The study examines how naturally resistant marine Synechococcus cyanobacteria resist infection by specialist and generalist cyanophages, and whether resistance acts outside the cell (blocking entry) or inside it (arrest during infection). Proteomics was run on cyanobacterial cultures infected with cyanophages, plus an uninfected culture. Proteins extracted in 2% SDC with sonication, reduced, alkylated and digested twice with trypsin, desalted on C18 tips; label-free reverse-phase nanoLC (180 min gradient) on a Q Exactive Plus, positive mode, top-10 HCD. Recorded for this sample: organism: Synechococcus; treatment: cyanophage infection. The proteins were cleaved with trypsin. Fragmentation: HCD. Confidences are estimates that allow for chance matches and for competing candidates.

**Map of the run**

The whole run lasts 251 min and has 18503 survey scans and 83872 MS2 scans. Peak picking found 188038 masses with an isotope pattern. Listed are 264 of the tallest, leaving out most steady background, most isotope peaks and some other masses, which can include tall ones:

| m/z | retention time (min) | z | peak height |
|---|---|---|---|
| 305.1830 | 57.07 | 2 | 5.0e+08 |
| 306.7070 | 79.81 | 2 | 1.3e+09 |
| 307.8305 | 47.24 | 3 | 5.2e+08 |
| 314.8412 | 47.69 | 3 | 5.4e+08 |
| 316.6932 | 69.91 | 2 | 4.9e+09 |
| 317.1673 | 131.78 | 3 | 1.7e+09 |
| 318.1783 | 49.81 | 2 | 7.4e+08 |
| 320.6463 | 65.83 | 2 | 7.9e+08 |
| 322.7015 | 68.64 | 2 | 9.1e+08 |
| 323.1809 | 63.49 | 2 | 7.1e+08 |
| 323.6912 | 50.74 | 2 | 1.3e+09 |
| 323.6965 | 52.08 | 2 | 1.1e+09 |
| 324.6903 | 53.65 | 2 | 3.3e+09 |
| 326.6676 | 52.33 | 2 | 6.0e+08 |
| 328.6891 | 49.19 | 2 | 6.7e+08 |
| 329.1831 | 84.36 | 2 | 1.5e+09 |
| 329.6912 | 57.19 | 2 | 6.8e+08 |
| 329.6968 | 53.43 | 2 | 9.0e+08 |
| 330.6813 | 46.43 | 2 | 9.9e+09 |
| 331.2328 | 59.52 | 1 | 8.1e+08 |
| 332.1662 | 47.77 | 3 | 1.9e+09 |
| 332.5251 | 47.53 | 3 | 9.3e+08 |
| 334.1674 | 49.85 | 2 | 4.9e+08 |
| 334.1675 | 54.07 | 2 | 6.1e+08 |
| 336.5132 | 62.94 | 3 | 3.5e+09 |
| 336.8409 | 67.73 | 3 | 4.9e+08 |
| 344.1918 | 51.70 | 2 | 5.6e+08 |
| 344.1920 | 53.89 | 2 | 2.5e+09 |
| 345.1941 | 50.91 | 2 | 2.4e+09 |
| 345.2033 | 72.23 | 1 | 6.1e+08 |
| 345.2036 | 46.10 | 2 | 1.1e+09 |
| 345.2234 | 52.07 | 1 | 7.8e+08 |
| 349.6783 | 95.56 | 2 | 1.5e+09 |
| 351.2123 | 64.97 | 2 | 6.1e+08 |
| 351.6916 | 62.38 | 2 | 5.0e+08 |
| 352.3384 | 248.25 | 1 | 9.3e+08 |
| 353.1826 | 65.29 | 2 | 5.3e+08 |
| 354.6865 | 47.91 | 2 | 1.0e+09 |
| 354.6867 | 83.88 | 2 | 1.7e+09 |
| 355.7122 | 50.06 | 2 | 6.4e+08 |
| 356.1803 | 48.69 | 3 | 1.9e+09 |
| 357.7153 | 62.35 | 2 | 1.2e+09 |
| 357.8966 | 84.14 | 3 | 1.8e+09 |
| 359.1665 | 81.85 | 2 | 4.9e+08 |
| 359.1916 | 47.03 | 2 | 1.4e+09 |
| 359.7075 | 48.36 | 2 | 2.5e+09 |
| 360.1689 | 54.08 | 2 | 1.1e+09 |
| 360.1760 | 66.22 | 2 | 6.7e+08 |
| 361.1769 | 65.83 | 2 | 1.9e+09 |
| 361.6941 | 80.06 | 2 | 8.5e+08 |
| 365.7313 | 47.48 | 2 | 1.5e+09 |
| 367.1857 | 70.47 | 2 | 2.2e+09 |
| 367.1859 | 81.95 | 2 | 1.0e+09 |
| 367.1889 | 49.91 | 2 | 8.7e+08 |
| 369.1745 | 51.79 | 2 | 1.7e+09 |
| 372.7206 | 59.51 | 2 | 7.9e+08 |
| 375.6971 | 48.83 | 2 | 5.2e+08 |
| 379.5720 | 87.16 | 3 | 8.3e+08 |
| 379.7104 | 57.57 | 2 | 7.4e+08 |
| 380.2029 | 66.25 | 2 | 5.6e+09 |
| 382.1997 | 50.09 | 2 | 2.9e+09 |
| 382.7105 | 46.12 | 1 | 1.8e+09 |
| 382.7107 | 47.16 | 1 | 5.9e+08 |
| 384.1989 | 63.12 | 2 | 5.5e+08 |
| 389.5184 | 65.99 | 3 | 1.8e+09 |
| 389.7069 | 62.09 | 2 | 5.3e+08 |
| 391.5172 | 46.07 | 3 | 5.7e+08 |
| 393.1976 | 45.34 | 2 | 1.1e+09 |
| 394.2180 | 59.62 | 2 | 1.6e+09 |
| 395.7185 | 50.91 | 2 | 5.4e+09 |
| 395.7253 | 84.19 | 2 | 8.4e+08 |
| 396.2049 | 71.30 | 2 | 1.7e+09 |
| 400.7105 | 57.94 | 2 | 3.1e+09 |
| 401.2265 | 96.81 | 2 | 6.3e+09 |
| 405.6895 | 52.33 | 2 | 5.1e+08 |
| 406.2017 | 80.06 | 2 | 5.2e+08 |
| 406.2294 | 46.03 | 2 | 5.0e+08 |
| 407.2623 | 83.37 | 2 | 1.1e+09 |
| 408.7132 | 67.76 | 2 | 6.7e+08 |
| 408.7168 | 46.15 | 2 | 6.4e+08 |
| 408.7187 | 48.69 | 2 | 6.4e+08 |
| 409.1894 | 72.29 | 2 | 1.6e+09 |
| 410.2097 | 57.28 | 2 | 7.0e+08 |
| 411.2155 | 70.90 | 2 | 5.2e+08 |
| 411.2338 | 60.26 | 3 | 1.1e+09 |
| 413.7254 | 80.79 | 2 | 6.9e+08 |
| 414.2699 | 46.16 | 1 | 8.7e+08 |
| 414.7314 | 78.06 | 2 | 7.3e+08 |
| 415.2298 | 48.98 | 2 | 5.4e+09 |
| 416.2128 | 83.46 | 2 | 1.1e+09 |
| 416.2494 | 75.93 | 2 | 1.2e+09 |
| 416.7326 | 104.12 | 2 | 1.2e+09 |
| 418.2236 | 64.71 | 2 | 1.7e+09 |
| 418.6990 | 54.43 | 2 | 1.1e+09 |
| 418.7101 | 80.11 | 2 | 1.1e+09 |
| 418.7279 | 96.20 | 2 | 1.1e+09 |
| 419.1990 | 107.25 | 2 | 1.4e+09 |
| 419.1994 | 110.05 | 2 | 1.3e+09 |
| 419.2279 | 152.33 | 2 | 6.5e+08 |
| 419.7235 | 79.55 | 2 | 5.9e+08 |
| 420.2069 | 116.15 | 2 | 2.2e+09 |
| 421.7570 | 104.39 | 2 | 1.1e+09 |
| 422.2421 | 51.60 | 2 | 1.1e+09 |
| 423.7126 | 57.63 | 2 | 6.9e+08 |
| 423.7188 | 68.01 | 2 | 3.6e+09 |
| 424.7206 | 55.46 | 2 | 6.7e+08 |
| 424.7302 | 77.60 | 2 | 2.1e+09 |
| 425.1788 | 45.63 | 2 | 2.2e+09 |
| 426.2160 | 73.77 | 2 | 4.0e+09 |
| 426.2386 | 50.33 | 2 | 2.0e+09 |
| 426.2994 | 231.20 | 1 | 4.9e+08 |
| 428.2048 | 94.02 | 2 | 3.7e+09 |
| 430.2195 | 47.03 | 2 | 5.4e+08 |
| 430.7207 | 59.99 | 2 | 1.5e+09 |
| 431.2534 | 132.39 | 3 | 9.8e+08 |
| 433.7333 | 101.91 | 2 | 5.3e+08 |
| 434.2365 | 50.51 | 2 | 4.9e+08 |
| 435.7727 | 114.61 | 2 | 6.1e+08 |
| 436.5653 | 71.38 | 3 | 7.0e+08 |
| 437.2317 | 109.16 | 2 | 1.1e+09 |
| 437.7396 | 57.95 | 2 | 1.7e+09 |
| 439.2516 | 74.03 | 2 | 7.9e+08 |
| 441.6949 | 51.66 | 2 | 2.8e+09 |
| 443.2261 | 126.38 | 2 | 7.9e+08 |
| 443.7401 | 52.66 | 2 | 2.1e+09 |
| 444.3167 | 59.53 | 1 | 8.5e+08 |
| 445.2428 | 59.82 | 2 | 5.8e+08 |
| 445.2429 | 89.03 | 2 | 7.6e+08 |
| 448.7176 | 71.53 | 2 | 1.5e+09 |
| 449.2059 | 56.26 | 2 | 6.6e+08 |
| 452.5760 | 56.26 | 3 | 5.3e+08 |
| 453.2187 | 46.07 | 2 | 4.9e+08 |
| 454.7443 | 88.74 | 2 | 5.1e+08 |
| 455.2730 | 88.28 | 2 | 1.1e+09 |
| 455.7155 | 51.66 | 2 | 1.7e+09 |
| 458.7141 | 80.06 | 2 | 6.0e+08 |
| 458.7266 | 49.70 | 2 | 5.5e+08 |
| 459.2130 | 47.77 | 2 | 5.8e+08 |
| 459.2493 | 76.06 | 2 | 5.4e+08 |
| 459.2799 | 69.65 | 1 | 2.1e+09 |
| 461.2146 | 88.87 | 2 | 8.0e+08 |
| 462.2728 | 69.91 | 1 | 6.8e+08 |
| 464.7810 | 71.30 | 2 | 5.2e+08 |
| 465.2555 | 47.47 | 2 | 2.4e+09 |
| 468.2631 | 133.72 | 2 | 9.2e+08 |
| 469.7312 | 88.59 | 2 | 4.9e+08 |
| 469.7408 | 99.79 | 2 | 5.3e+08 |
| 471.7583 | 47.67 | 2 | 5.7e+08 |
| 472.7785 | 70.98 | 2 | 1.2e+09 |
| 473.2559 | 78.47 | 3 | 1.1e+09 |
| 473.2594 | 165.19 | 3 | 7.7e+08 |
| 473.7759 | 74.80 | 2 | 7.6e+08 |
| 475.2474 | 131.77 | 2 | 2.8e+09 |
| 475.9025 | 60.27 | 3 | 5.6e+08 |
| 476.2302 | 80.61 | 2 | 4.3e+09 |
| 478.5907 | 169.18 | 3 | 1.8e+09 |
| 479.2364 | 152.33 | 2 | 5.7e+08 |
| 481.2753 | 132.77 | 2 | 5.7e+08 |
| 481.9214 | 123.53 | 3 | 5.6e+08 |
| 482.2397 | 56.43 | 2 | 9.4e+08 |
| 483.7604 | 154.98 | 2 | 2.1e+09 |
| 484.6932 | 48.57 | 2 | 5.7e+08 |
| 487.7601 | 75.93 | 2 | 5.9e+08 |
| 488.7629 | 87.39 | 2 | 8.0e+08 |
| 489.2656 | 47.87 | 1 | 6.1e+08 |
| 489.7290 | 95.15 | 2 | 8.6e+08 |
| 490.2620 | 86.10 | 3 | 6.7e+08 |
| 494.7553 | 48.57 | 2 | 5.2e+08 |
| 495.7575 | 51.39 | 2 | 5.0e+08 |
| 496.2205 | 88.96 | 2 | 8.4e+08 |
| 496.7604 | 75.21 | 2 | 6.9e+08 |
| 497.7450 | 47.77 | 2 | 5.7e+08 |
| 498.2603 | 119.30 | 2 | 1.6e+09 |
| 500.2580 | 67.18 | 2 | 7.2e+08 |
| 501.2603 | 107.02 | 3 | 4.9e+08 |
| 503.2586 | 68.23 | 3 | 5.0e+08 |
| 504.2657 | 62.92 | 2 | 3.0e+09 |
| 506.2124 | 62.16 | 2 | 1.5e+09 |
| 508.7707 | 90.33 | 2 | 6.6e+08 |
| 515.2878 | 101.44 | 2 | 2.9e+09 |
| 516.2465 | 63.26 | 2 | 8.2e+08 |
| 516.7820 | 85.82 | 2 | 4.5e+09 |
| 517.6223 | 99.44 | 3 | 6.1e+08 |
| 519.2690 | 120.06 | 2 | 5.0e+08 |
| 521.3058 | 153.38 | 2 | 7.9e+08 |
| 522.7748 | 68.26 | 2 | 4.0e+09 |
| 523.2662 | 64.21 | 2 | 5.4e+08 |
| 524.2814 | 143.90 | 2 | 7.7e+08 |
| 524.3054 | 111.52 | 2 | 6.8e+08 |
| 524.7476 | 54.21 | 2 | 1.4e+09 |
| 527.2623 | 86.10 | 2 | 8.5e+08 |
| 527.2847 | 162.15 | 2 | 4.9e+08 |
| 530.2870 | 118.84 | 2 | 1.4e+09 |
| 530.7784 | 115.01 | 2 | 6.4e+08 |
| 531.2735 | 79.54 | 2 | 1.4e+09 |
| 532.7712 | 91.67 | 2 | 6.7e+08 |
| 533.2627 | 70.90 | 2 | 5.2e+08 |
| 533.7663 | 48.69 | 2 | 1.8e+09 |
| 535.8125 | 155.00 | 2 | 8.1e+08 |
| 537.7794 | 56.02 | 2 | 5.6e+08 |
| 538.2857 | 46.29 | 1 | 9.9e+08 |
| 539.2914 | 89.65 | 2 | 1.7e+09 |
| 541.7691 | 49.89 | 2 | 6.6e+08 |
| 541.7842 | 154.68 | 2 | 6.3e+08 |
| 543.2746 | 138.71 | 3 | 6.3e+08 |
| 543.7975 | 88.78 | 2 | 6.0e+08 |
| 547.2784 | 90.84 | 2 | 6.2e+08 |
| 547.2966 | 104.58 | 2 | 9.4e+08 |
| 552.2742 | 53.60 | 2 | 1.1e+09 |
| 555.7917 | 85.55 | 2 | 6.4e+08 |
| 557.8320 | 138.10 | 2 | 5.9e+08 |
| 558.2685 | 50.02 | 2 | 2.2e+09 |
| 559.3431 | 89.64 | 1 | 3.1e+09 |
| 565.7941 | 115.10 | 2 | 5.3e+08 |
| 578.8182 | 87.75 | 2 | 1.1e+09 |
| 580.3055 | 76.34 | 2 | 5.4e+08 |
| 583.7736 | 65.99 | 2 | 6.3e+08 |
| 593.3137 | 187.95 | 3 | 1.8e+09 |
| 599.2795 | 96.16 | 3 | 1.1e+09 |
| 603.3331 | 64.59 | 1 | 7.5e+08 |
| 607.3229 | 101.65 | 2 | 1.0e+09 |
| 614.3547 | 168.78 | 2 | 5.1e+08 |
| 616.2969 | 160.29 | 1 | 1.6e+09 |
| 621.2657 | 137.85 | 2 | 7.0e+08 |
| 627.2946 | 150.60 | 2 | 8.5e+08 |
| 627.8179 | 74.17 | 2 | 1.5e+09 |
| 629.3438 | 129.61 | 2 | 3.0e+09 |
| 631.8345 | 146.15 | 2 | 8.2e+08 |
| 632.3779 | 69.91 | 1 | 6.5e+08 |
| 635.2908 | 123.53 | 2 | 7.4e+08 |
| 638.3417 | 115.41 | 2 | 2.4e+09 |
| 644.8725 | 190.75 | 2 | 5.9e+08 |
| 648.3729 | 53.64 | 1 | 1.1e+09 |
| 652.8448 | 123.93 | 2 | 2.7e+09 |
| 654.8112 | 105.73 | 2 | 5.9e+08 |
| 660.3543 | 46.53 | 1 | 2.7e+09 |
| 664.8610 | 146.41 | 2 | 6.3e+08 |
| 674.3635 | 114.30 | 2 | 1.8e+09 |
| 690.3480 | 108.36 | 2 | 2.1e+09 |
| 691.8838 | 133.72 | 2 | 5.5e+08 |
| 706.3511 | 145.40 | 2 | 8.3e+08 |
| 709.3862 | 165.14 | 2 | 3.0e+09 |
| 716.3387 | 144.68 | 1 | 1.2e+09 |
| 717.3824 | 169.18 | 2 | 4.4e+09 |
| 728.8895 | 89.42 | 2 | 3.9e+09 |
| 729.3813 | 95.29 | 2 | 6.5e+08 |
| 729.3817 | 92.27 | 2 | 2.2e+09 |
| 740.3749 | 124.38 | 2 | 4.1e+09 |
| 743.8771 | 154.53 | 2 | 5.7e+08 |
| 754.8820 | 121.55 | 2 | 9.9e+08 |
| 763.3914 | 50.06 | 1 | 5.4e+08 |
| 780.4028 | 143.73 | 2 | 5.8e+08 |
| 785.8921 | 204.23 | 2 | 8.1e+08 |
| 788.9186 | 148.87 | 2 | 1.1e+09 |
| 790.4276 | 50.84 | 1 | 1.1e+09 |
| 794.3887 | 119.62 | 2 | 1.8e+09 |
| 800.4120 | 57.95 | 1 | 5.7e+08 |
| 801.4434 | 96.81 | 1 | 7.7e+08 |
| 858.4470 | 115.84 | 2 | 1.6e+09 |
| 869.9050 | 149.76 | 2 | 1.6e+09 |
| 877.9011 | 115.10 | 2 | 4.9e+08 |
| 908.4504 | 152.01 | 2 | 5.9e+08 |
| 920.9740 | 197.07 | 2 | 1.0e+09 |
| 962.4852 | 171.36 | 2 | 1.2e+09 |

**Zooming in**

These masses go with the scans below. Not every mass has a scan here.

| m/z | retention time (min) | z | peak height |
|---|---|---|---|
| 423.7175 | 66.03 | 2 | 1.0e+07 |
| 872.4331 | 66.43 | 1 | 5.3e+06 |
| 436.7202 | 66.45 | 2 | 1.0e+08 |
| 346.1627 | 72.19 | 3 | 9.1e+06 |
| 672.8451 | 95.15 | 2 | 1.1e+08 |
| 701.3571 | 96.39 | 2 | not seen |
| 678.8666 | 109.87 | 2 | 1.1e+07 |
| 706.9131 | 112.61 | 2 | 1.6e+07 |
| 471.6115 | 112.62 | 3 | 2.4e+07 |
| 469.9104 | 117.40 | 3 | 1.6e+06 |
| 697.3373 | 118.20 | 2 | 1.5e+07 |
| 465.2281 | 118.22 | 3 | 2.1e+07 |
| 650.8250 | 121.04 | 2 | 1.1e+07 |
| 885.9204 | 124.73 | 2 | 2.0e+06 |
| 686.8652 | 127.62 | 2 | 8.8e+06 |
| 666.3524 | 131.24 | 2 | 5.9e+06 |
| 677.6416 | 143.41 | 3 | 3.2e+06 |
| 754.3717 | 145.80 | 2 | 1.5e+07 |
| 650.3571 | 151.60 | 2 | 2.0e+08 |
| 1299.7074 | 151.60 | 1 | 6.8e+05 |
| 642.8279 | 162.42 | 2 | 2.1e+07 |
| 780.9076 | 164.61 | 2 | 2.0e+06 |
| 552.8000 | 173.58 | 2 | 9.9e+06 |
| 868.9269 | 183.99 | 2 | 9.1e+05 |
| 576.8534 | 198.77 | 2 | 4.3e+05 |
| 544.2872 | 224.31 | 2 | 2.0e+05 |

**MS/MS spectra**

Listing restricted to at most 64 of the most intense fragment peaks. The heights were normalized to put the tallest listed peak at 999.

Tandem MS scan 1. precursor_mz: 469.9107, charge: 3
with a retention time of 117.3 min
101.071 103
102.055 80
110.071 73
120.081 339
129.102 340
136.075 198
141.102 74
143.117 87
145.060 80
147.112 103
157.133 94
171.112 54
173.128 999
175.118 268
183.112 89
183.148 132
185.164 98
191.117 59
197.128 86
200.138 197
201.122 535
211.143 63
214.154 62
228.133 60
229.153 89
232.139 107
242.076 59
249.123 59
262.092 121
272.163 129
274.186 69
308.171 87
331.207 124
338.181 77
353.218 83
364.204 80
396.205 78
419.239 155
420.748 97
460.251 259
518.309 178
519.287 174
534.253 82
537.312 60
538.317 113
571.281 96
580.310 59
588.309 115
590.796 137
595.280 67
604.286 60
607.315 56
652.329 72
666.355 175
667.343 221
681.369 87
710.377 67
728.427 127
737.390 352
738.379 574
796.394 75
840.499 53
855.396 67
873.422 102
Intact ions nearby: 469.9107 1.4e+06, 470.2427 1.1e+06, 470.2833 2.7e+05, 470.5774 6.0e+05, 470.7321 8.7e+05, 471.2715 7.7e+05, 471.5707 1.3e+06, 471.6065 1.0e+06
Call: NLLH[+57.0215]GPMQEVGR - 60%; NLLHGPM[+57.0215]QEVGR - 15%; other - 25%
The doubt is over which residue is modified.
Assigned peaks under the best match: imm Q = 101.071, imm E = 102.055, imm H = 110.071, y1 = 175.118, a2 = 200.138, b2 = 228.133, y2 = 232.139, y3 = 331.207, y4 = 460.251, y9 2+ = 534.253, y5-NH3 = 571.281, y5 = 588.309, y10 2+ = 590.796, y8 = 873.422

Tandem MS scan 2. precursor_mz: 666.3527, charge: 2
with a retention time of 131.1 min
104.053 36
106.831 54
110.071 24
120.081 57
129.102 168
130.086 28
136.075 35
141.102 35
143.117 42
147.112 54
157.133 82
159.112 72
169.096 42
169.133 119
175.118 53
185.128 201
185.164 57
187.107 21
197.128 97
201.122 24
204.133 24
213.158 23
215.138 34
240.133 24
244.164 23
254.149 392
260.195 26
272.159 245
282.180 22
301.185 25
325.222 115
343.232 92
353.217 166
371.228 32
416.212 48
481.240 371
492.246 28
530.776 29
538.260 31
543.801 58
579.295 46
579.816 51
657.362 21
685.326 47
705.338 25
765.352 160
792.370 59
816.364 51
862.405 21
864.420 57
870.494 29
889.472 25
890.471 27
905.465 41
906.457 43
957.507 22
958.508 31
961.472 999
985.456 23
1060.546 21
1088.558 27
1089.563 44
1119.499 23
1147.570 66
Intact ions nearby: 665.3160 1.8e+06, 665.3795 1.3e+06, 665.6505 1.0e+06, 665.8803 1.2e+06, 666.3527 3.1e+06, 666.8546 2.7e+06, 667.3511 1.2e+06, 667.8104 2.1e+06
Call: IASVPVGEAM[+31.9898]LGR - 90%
Assigned peaks: imm M = 104.053, a2 = 157.133, SV-CO internal = 159.112, SV-H2O internal = 169.096, VP-CO internal = 169.133, y1 = 175.118, b2 = 185.128, SV internal = 187.107, VP internal = 197.128, a3 = 244.164, b3-H2O = 254.149, b3 = 272.159, a4 = 343.232, b4-H2O = 353.217, b4 = 371.228, y9 2+ = 481.240, y10 2+ = 530.776, y5 = 579.295, y7 = 765.352, y8 = 864.420, y9 = 961.472, y10 = 1060.546, y11 = 1147.570

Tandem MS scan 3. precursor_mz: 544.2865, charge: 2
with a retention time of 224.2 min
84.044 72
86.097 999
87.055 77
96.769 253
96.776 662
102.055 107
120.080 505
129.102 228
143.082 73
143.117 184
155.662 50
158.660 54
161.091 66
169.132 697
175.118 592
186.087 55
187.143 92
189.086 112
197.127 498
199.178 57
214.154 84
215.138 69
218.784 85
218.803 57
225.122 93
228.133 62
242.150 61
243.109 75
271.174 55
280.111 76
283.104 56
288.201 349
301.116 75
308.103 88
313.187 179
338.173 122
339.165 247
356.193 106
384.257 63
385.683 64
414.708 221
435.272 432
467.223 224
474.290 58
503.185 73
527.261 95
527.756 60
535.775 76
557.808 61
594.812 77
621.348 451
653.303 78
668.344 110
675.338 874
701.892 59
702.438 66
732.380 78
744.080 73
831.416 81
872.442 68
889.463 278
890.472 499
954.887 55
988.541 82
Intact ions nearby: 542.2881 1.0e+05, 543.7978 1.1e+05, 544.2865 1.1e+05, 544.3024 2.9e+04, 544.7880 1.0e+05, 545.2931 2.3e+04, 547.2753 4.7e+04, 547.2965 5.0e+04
Call: [-17.0265]-QLNQWFLR - 99%
Assigned peaks: a1 = 84.044, imm L/I = 86.097, imm N = 87.055, imm F = 120.080, y1 = 175.118, a2 = 197.127, b2 = 225.122, LN internal = 228.133, NQ internal = 243.109, y2-NH3 = 271.174, y2 = 288.201, b3 = 339.165, LNQ internal = 356.193, y3 = 435.272, b4 = 467.223, p-NH3 2+ = 535.775, y4 = 621.348, b5 = 653.303, y5-NH3 = 732.380

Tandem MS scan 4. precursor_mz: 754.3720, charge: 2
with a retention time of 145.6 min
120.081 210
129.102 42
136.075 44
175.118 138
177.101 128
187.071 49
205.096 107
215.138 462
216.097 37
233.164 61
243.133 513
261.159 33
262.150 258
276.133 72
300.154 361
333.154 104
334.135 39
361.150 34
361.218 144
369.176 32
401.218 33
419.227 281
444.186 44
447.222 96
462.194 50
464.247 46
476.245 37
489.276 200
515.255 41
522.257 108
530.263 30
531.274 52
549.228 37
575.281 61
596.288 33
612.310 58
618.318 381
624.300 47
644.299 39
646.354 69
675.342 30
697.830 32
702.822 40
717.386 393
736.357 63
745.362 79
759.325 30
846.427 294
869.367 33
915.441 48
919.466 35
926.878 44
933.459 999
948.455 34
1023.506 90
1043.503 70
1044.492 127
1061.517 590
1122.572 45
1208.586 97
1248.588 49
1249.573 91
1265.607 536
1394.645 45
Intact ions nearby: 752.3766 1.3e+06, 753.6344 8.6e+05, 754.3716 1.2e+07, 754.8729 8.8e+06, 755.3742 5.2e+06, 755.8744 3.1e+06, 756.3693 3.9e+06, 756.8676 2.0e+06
Call: LEGFQSEVEQVSR - 99%
Assigned peaks: imm F = 120.081, y1 = 175.118, GF-CO internal = 177.101, EG internal = 187.071, GF internal = 205.096, a2 = 215.138, QS internal = 216.097, b2 = 243.133, y2 = 262.150, FQ internal = 276.133, b3 = 300.154, GFQ internal = 333.154, y3 = 361.218, a4 = 419.227, b4 = 447.222, EGFQ internal = 462.194, y4 = 489.276, y9-H2O 2+ = 522.257, b5 = 575.281, y10-NH3 2+ = 596.288, y5 = 618.318, y11-H2O 2+ = 624.300, b6-H2O = 644.299, y12 2+ = 697.830, y6 = 717.386, p-H2O 2+ = 745.362, y7 = 846.427, y8-H2O = 915.441, y8 = 933.459, y9-H2O = 1043.503, y9-NH3 = 1044.492, y9 = 1061.517, y10 = 1208.586, y11-NH3 = 1248.588, y11 = 1265.607, y12 = 1394.645
Further peaks fit a co-eluting peptide: FLSDQC[+57.0215]IGIATER/2 at m/z 755.37, with b2 = 261.159, y4 = 476.245, y6 = 646.354, y8 = 919.466, y11 = 1249.573

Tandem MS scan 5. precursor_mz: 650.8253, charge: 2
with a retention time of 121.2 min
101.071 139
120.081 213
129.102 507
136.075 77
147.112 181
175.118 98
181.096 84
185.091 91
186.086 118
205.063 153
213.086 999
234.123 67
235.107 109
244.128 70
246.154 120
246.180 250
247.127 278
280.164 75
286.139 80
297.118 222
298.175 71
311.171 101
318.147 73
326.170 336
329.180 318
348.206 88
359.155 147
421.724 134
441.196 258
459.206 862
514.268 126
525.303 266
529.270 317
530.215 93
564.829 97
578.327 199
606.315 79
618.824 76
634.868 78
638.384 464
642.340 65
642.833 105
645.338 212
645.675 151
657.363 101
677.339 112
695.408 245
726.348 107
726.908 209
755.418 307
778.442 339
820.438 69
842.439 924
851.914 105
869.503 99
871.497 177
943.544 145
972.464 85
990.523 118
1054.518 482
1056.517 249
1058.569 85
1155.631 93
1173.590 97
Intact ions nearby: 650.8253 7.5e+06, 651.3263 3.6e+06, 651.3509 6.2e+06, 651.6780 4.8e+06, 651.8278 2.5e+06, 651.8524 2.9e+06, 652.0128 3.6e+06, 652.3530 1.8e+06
Call: KAEPVLGM[+15.9949]PDLD - 99%
Assigned peaks: y2 = 247.127, b3-H2O = 311.171, LGM[+15.9949] internal = 318.147, EPV internal = 326.170, b3 = 329.180, b7 2+ = 348.206, b8 2+ = 421.724, y4-H2O = 441.196, y4 = 459.206, PVLGM[+15.9949] internal = 514.268, b5 = 525.303, p-CH4SO 2+ = 618.824, b6 = 638.384, b7 = 695.408, b8-CH4SO = 778.442, b8 = 842.439, y9 = 972.464, b10-CH4SO = 990.523, b10 = 1054.518

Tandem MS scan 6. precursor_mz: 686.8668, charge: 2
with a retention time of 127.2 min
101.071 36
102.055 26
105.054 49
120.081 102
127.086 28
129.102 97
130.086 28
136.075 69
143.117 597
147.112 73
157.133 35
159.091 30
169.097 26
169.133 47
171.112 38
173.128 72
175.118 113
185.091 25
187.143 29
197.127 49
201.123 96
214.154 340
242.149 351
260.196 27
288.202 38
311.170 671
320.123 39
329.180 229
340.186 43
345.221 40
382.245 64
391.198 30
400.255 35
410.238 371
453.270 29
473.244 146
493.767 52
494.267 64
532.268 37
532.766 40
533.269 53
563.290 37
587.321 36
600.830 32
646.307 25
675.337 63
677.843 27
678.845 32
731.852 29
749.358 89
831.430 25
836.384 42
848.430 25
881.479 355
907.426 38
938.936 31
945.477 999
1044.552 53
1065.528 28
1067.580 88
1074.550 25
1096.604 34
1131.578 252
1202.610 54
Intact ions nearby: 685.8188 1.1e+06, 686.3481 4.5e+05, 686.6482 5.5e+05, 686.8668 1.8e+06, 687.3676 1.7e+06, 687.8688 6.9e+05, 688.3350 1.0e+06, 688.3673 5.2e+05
Call: [+57.0215]-IASVPVGEAM[+15.9949]LGR - 85%; other - 15%
Assigned peaks: imm E = 102.055, a1 = 143.117, VP-CO internal = 169.133, b1 = 171.112, y1 = 175.118, VP internal = 197.127, a2 = 214.154, b2 = 242.149, b3-H2O = 311.170, b3 = 329.180, y3 = 345.221, b4-H2O = 410.238, y9 2+ = 473.244, y5 = 563.290, y7 = 749.358, y8 = 848.430, y9-CH4SO = 881.479, y9 = 945.477, y10 = 1044.552, y11-CH4SO = 1067.580, y11 = 1131.578, y12 = 1202.610

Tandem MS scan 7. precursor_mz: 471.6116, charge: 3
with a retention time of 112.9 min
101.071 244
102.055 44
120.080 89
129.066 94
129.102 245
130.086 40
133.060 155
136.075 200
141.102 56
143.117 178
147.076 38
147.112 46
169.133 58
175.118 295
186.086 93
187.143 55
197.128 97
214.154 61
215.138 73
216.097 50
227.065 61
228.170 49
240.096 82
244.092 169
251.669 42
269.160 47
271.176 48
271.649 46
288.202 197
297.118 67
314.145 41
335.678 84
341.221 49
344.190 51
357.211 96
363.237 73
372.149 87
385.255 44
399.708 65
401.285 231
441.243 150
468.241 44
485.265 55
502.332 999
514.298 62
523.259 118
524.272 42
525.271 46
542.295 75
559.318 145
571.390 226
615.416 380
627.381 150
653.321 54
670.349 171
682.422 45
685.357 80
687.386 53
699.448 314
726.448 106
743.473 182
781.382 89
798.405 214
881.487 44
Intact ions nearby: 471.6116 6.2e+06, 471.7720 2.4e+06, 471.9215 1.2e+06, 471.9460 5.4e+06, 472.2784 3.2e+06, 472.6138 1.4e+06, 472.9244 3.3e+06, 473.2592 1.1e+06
Call: KVEQGQQITLLR - 99%
Assigned peaks: imm Q = 101.071, imm E = 102.055, y1 = 175.118, QG internal = 186.086, IT-CO internal = 187.143, IT-H2O internal = 197.128, IT internal = 215.138, b2 = 228.170, y4 2+ = 251.669, y2-NH3 = 271.176, b5 2+ = 271.649, y2 = 288.202, QGQ internal = 314.145, b6 2+ = 335.678, b3 = 357.211, y6-H2O 2+ = 363.237, b7 2+ = 399.708, y3 = 401.285, b4-NH3 = 468.241, b4 = 485.265, y4 = 502.332, a5 = 514.298, b5 = 542.295, y5 = 615.416, b6-NH3 = 653.321, b6 = 670.349, y6-NH3 = 726.448, y6 = 743.473, b7-NH3 = 781.382, b7 = 798.405

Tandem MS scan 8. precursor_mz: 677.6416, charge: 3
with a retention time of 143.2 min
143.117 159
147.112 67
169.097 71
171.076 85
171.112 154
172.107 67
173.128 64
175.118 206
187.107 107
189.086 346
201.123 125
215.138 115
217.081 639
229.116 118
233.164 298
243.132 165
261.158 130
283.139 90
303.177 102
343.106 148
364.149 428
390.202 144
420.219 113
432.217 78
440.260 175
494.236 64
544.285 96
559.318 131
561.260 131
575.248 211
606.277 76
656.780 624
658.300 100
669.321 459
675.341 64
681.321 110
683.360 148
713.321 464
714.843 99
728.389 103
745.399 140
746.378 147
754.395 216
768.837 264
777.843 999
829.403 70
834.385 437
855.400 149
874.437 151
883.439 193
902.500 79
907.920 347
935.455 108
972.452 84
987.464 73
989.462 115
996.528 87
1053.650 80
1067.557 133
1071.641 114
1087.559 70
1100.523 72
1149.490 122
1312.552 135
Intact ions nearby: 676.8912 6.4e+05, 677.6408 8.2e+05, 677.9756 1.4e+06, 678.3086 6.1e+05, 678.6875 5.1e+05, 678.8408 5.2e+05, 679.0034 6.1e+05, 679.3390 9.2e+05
Call: SEFIEIYC[+57.0215]DQGKEEAGR - 99%
Assigned peaks: y1 = 175.118, a2 = 189.086, IE-CO internal = 215.138, b2 = 217.081, FI-CO internal = 233.164, IE internal = 243.132, FI internal = 261.158, y3 = 303.177, b3 = 364.149, EFI internal = 390.202, y4 = 432.217, y5 = 561.260, y10 2+ = 575.248, b5 = 606.277, y11 2+ = 656.780, y12 2+ = 713.321, y7 = 746.378, y13-H2O 2+ = 768.837, y13 2+ = 777.843, y14 2+ = 834.385, y8 = 874.437, y15 2+ = 907.920, y9 = 989.462, y10 = 1149.490, y11 = 1312.552

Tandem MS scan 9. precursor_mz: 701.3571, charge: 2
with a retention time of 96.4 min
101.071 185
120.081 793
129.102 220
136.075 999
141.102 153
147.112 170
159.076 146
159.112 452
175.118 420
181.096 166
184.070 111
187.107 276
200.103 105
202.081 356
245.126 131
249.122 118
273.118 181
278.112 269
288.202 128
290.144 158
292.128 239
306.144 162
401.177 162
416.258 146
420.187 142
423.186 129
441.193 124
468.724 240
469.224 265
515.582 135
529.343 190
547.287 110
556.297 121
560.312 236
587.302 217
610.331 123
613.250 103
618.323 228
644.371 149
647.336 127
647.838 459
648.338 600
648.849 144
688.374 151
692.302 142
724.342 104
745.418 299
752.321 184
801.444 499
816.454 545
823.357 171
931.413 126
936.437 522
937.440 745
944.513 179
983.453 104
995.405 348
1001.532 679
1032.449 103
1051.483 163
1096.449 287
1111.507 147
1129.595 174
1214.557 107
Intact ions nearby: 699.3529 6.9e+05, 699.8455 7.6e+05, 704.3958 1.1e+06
Call: [+57.0215]-SGAQGQATDIQIR - 70%; other - 30%
Assigned peaks: imm Q = 101.071, y1 = 175.118, b2-H2O = 184.070, b2 = 202.081, a3 = 245.126, b3 = 273.118, y2 = 288.202, b4 = 401.177, y3 = 416.258, y4 = 529.343, y10-H2O 2+ = 556.297, y5 = 644.371, y6 = 745.418, y7 = 816.454, y8 = 944.513, y9 = 1001.532, y10 = 1129.595

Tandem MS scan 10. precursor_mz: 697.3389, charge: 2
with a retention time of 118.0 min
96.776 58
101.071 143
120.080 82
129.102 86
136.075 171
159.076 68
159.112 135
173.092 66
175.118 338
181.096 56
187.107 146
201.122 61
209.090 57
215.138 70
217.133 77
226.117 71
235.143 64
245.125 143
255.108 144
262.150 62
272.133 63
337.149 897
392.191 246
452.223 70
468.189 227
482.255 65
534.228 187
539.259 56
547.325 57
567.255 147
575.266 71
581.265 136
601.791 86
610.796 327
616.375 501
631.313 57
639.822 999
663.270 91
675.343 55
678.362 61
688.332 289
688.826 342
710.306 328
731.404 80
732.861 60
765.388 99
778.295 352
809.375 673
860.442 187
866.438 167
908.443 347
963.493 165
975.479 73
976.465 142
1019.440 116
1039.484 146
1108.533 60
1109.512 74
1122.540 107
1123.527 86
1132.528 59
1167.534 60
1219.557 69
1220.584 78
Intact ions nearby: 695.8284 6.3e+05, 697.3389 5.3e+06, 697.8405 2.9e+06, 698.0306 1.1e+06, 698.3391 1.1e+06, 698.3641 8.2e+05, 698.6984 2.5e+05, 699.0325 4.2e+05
Call: DRFDEDGALISR - 99%
Assigned peaks: imm F = 120.080, y1 = 175.118, IS internal = 201.122, y2-NH3 = 245.125, b2-NH3 = 255.108, y2 = 262.150, b2 = 272.133, b4 = 534.228, y6 = 616.375, y11-NH3 2+ = 631.313, y11 2+ = 639.822, b5 = 663.270, p-H2O 2+ = 688.332, p-NH3 2+ = 688.826, y7 = 731.404, b6 = 778.295, y8 = 860.442, y9 = 975.479, b9 = 1019.440, y10 = 1122.540, b10 = 1132.528, b11 = 1219.557

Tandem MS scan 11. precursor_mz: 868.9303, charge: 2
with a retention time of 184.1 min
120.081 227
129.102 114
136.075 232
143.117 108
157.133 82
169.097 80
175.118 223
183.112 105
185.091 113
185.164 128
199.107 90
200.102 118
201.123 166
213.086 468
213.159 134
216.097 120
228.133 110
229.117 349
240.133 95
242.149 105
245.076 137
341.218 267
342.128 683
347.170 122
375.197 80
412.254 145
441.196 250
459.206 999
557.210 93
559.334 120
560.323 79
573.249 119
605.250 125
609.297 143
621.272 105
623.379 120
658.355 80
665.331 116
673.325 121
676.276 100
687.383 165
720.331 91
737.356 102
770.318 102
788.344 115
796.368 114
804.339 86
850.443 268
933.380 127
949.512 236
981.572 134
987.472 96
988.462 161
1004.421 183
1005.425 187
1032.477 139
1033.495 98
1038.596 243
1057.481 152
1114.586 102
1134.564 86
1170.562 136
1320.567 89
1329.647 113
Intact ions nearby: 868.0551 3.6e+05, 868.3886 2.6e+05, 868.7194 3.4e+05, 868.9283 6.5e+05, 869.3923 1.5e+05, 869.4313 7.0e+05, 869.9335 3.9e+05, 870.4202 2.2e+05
Call: VLQAFQYVQSNPDEV - 99%
Assigned peaks: imm F = 120.081, imm Y = 136.075, a2 = 185.164, b2 = 213.159, y2-H2O = 229.117, b3 = 341.218, PDE internal = 342.128, QAF internal = 347.170, b4 = 412.254, y4-H2O = 441.196, y4 = 459.206, y5 = 573.249, b6 = 687.383, y7 = 788.344, b7 = 850.443, b8 = 949.512

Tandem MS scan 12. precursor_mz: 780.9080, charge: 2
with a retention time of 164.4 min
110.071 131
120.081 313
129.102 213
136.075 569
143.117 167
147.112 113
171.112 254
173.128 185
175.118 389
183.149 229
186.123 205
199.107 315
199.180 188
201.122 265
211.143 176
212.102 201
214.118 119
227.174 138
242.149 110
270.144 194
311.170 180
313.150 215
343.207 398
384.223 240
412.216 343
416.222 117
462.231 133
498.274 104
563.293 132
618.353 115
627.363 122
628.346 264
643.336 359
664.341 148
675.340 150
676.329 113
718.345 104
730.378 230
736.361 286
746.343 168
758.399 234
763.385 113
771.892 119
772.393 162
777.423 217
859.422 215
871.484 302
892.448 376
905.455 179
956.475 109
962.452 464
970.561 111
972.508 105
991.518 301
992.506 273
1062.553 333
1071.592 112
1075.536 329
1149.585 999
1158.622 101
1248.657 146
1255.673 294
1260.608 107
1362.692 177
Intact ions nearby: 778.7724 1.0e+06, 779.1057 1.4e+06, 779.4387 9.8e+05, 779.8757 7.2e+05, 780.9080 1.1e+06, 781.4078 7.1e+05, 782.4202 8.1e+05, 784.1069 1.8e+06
Call: AAYPSTVLMNAVPAR - 90%
Assigned peaks: imm Y = 136.075, y1 = 175.118, y3 = 343.207, y6 = 627.363, y12 2+ = 628.346, y7 = 758.399, p-NH3 2+ = 772.393, y8 = 871.484, y9 = 970.561, y10 = 1071.592, y11 = 1158.622, y12 = 1255.673

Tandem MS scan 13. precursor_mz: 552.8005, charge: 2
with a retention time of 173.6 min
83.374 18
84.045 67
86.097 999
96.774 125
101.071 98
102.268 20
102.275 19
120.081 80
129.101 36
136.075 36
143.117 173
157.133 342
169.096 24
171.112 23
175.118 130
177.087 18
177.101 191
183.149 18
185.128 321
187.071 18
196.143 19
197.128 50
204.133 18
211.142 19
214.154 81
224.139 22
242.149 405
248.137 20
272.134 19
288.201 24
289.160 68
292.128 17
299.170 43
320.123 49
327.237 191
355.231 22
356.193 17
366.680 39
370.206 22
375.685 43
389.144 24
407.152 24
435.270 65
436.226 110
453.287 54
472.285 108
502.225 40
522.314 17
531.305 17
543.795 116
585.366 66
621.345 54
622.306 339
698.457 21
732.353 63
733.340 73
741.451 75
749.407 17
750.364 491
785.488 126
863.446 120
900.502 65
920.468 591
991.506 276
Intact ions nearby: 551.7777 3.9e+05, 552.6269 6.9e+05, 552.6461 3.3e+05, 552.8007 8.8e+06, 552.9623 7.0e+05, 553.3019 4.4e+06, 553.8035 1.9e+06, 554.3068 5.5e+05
Relative to scan 3, this peptide measures about 17.03 Da heavier. Shared peaks include that scan's y1, y2, y3 and y4. Shifted by that mass: scan 3's b2 to 242.149, b3 to 356.193.
Call: QLNQWFLR - 99%
Assigned peaks: imm Q-NH3 = 84.045, imm L/I = 86.097, a1 = 101.071, imm F = 120.081, y1 = 175.118, a2 = 214.154, b2-H2O = 224.139, b2 = 242.149, y2 = 288.201, b3 = 356.193, y3 = 435.270, p-H2O 2+ = 543.795, y4 = 621.345, y5 = 749.407, y6 = 863.446

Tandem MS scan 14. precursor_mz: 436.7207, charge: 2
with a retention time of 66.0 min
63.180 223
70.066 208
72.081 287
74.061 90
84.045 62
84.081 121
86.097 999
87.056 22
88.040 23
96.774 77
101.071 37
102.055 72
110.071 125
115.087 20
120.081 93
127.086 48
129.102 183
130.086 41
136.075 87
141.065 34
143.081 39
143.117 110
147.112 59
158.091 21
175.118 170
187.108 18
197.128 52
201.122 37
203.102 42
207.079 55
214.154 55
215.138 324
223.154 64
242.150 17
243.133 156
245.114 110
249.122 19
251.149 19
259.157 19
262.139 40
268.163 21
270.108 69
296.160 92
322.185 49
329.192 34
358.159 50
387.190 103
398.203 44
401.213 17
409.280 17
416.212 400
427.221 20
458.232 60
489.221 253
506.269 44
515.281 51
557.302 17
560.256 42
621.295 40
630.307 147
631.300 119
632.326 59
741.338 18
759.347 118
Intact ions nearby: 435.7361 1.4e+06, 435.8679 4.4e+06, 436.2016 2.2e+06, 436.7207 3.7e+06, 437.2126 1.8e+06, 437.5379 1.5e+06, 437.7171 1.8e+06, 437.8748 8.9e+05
Call: IEDVPGDK - 99%
Assigned peaks: imm P = 70.066, imm V = 72.081, imm E-H2O = 84.045, imm K-NH3 = 84.081, imm L/I = 86.097, imm D = 88.040, imm E = 102.055, y1-H2O = 129.102, y1-NH3 = 130.086, y1 = 147.112, VP internal = 197.128, a2 = 215.138, b2 = 243.133, y2-NH3 = 245.114, y2 = 262.139, PGD internal = 270.108, b3 = 358.159, y4-H2O = 398.203, y4 = 416.212, y5 = 515.281, y6 = 630.307, y7-H2O = 741.338, y7 = 759.347

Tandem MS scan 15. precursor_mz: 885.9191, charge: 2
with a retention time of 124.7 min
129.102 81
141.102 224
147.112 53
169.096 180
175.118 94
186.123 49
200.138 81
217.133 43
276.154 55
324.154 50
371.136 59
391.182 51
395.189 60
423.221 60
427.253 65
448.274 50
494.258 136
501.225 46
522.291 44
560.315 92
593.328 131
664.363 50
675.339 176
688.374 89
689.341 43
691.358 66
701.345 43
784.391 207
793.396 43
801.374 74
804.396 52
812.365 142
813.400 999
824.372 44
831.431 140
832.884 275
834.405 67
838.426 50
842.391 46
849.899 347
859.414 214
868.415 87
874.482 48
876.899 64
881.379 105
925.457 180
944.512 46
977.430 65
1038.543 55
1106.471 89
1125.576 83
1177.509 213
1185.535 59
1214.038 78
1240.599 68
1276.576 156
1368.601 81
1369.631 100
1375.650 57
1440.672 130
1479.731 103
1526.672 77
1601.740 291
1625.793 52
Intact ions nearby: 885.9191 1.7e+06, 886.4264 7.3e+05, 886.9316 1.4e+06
Call: APPEVVAEC[+57.0215]QANLDEK isolated at M+1 - 99%
Assigned peaks: y1-H2O = 129.102, a2 = 141.102, y1 = 147.112, b2 = 169.096, y2 = 276.154, PPE internal = 324.154, y3 = 391.182, b4 = 395.189, PPEV internal = 423.221, b5 = 494.258, PPEVV internal = 522.291, b6 = 593.328, b7 = 664.363, y6 = 689.341, y14 2+ = 801.374, y15 2+ = 849.899, p-NH3 2+ = 876.899, y8 = 977.430, y9 = 1106.471, y10 = 1177.509, y11 = 1276.576, y12 = 1375.650, y14 = 1601.740

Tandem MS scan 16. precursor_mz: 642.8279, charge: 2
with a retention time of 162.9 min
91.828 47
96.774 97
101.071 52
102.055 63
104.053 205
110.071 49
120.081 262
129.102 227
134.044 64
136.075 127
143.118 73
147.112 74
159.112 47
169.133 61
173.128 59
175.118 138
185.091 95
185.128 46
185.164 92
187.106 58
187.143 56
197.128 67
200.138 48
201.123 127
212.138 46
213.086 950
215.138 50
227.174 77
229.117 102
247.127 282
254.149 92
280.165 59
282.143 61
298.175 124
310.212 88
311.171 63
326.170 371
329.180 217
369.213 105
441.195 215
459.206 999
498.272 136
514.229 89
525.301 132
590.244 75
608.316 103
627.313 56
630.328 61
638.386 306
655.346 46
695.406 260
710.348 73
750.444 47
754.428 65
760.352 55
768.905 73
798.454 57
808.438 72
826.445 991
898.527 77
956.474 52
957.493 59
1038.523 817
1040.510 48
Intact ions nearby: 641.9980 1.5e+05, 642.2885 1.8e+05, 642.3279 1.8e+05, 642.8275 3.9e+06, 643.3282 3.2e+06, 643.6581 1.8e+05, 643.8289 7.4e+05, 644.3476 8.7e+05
Relative to scan 5, the neutral mass is about 15.99 Da lighter. Recurring here: that scan's b3, b5, b6, b7, y2 and y4. Moved by the same mass: scan 5's b8 to 826.445, b10 to 1038.523, y9 to 956.474.
Call: KAEPVLGMPDLD - 99%
Assigned peaks: imm E = 102.055, imm M = 104.053, y1 = 134.044, PV-CO internal = 169.133, PD-CO internal = 185.091, PV internal = 197.128, b2 = 200.138, PD internal = 213.086, y2-H2O = 229.117, y2 = 247.127, PVL internal = 310.212, b3-H2O = 311.171, EPV internal = 326.170, b3 = 329.180, y4-H2O = 441.195, y4 = 459.206, PVLGM internal = 498.272, b5 = 525.301, y5 = 590.244, b6 = 638.386, b7 = 695.406, y7 = 760.352, a8 = 798.454, b8-H2O = 808.438, b8 = 826.445, y9 = 956.474, b10 = 1038.523

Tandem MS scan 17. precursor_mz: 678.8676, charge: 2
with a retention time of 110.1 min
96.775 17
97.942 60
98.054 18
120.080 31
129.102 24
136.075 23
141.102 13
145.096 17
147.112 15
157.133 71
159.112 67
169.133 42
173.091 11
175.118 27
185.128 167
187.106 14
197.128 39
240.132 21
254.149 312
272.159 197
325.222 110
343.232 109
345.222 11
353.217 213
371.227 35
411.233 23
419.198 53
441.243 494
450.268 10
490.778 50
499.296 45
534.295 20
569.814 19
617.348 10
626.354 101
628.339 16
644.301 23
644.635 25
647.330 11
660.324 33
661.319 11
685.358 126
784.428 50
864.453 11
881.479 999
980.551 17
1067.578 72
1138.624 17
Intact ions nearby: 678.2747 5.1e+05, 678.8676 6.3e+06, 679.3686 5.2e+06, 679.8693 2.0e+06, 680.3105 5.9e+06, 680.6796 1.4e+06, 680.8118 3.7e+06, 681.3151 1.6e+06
Call: IASVPVGEAM[+57.0215]LGR - 45%; IASVPVGE[+57.0215]AMLGR - 20%; other - 35%
The doubt is over which residue is modified.
Assigned peaks under the best match: a2 = 157.133, y1 = 175.118, b2 = 185.128, b3-H2O = 254.149, b3 = 272.159, a4 = 343.232, y3 = 345.222, b4-H2O = 353.217, b4 = 371.227, b5-H2O = 450.268

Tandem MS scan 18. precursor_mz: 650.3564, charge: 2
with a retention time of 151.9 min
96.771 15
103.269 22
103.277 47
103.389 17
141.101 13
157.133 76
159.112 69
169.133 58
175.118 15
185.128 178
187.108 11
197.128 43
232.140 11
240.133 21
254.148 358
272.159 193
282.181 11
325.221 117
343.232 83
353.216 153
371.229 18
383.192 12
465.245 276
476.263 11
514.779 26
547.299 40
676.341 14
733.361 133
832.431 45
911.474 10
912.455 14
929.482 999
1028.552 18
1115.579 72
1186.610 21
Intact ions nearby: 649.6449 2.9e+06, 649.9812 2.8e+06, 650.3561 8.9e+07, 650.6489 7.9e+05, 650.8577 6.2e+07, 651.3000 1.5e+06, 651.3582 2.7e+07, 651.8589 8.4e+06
Compared with scan 2, this peptide measures about 31.99 Da lighter. The peaks in common include scan 2's b2, b3, b4 and y1. Moved by the same mass, divided by the ion's charge: that scan's y5 to 547.299, y7 to 733.361, y8 to 832.431, y9 to 929.482, y9 2+ to 465.245.
Call: IASVPVGEAMLGR - 99%
Assigned peaks: a2 = 157.133, SV-CO internal = 159.112, VP-CO internal = 169.133, y1 = 175.118, b2 = 185.128, SV internal = 187.108, VP internal = 197.128, y2 = 232.140, b3-H2O = 254.148, b3 = 272.159, a4 = 343.232, b4-H2O = 353.216, b4 = 371.229, PVGE internal = 383.192, y9 2+ = 465.245, y4 = 476.263, y10 2+ = 514.779, y5 = 547.299, y6 = 676.341, y7 = 733.361, y8 = 832.431, y9-H2O = 911.474, y9-NH3 = 912.455, y9 = 929.482, y10 = 1028.552, y11 = 1115.579, y12 = 1186.610

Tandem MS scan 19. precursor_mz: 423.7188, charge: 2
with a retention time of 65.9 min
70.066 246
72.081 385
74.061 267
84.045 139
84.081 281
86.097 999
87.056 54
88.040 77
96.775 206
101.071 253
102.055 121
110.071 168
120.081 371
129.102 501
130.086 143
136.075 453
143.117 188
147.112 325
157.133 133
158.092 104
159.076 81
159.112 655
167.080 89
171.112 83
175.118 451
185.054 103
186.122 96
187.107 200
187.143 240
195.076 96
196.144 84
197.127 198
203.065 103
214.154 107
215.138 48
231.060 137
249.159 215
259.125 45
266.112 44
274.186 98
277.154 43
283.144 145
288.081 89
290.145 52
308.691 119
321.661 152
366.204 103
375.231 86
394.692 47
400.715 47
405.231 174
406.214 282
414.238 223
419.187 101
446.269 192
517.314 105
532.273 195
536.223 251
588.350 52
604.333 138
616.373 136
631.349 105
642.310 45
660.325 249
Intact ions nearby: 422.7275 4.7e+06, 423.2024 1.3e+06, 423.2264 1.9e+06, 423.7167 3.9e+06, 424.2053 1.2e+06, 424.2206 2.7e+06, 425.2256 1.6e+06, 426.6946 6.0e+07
Call: SVQLEDR - 98%
Assigned peaks: imm V = 72.081, imm E-H2O = 84.045, imm L/I = 86.097, imm D = 88.040, imm Q = 101.071, imm E = 102.055, y1-NH3 = 158.092, a2 = 159.112, y1 = 175.118, b2 = 187.107, y2 = 290.145, y5-H2O 2+ = 321.661, y3 = 419.187, y4 = 532.273, y5 = 660.325

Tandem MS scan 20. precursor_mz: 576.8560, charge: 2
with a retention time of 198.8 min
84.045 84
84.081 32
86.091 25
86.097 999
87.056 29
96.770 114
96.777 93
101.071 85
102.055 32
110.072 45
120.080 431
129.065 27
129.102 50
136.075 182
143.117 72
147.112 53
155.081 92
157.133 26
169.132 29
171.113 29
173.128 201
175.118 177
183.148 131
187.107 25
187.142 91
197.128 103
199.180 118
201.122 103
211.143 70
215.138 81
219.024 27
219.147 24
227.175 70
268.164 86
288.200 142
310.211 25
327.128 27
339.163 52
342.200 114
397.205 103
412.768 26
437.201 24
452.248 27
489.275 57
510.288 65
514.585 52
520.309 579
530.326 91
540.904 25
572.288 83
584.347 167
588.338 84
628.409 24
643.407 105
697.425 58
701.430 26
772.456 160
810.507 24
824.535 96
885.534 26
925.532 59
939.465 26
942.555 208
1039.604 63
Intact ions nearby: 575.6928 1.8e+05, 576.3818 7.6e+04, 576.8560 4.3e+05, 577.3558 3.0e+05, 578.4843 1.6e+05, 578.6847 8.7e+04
Call: LPGLEIIEIR - 90%
Assigned peaks: imm E-H2O = 84.045, imm L/I = 86.097, imm E = 102.055, GL-CO internal = 143.117, PG internal = 155.081, GL internal = 171.113, y1 = 175.118, a2 = 183.148, II-CO internal = 199.180, b2 = 211.143, II internal = 227.175, b3 = 268.164, y2 = 288.200, PGLE internal = 397.205, b5 = 510.288, y9 2+ = 520.309, y4 = 530.326, y5 = 643.407, y6 = 772.456, y7 = 885.534, y8-NH3 = 925.532, y8 = 942.555, y9 = 1039.604

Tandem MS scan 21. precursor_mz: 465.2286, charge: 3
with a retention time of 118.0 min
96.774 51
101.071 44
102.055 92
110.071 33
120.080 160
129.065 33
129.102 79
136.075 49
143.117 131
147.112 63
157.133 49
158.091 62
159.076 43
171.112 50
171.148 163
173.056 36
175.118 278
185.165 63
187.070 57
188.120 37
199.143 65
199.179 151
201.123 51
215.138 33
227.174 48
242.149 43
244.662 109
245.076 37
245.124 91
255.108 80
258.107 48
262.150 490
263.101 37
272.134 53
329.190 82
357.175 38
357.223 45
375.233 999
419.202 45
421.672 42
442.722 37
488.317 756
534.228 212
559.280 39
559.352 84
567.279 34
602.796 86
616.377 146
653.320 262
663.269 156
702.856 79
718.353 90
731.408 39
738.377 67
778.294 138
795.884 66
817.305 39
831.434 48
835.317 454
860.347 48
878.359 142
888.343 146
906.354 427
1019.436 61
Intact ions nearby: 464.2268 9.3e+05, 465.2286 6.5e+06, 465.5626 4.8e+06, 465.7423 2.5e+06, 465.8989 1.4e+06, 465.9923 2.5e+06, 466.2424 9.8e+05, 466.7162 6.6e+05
Same neutral mass as scan 10, in a different charge state and at about the same time. The peaks in common include scan 10's b4, b5, b6, b9, y1, y2, y6 and y7.
Call: DRFDEDGALISR - 99%
Assigned peaks: GA-CO internal = 101.071, imm E = 102.055, imm F = 120.080, GA internal = 129.065, y1-NH3 = 158.091, DG internal = 173.056, y1 = 175.118, y3 2+ = 188.120, LI-CO internal = 199.179, IS internal = 201.123, LI internal = 227.174, GAL internal = 242.149, y4 2+ = 244.662, DE internal = 245.076, y2-NH3 = 245.124, b2-NH3 = 255.108, y2 = 262.150, FD internal = 263.101, b2 = 272.134, DGAL internal = 357.175, y3-H2O = 357.223, y3 = 375.233, b3 = 419.202, y4 = 488.317, b4 = 534.228, y5 = 559.352, y6 = 616.377, b5 = 663.269, y7 = 731.408, b6 = 778.294, b7-H2O = 817.305, b7 = 835.317, a8 = 878.359, b8-H2O = 888.343, b8 = 906.354, b9 = 1019.436

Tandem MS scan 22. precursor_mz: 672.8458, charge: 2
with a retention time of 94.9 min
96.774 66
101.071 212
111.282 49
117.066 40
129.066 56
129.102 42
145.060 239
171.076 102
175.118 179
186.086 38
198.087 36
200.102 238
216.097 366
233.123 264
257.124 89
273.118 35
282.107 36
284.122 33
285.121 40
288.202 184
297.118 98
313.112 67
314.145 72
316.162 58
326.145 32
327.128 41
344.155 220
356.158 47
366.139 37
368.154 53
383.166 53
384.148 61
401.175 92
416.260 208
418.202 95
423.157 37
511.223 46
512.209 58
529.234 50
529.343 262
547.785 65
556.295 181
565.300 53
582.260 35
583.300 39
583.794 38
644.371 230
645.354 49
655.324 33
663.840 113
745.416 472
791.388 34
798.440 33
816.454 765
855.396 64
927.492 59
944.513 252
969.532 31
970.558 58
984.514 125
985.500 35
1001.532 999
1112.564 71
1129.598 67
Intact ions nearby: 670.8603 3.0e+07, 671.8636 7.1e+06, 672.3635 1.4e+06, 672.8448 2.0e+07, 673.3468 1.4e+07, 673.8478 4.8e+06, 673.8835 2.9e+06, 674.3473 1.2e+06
Call: SGAQGQATDIQIR - 99%
Assigned peaks: imm Q = 101.071, a2 = 117.066, GA internal = 129.066, b2 = 145.060, y1 = 175.118, QG internal = 186.086, b3-H2O = 198.087, AQ internal = 200.102, b3 = 216.097, GAQ internal = 257.124, y2 = 288.202, QGQ internal = 314.145, a4 = 316.162, b4-H2O = 326.145, b4-NH3 = 327.128, b4 = 344.155, b5-H2O = 383.166, b5-NH3 = 384.148, b5 = 401.175, y3 = 416.260, b6-H2O = 511.223, b6-NH3 = 512.209, b6 = 529.234, y4 = 529.343, y10-H2O 2+ = 556.295, y10 2+ = 565.300, b7-H2O = 582.260, y5 = 644.371, p-H2O 2+ = 663.840, y6 = 745.416, y7-H2O = 798.440, y7 = 816.454, y8-NH3 = 927.492, y8 = 944.513, y9-NH3 = 984.514, y9 = 1001.532, y10-NH3 = 1112.564, y10 = 1129.598

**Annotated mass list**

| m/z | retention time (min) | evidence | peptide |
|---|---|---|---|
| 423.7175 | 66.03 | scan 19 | SVQLEDR |
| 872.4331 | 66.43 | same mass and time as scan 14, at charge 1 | IEDVPGDK |
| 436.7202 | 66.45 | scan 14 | IEDVPGDK |
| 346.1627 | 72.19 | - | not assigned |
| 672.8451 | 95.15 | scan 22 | SGAQGQATDIQIR |
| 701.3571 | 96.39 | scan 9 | [+57.0215]-SGAQGQATDIQIR (uncertain) |
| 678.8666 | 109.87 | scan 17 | IASVPVGEAM[+57.0215]LGR (only a guess) |
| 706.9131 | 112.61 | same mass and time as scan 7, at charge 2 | KVEQGQQITLLR |
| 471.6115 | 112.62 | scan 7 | KVEQGQQITLLR |
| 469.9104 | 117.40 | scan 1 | NLLH[+57.0215]GPMQEVGR (uncertain) |
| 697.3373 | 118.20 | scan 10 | DRFDEDGALISR |
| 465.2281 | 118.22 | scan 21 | DRFDEDGALISR |
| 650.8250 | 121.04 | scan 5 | KAEPVLGM[+15.9949]PDLD |
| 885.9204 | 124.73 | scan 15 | APPEVVAEC[+57.0215]QANLDEK isolated at M+1 |
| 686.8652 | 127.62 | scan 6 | [+57.0215]-IASVPVGEAM[+15.9949]LGR |
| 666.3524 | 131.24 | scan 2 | IASVPVGEAM[+31.9898]LGR |
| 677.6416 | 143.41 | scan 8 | SEFIEIYC[+57.0215]DQGKEEAGR |
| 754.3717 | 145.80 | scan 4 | LEGFQSEVEQVSR |
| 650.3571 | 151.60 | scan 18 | IASVPVGEAMLGR |
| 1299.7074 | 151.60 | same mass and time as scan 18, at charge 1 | IASVPVGEAMLGR |
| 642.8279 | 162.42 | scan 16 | KAEPVLGMPDLD |
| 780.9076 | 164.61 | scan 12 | AAYPSTVLMNAVPAR |
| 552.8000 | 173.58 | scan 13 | QLNQWFLR |
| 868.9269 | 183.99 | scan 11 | VLQAFQYVQSNPDEV |
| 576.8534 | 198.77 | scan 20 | LPGLEIIEIR |
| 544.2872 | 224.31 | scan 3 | [-17.0265]-QLNQWFLR |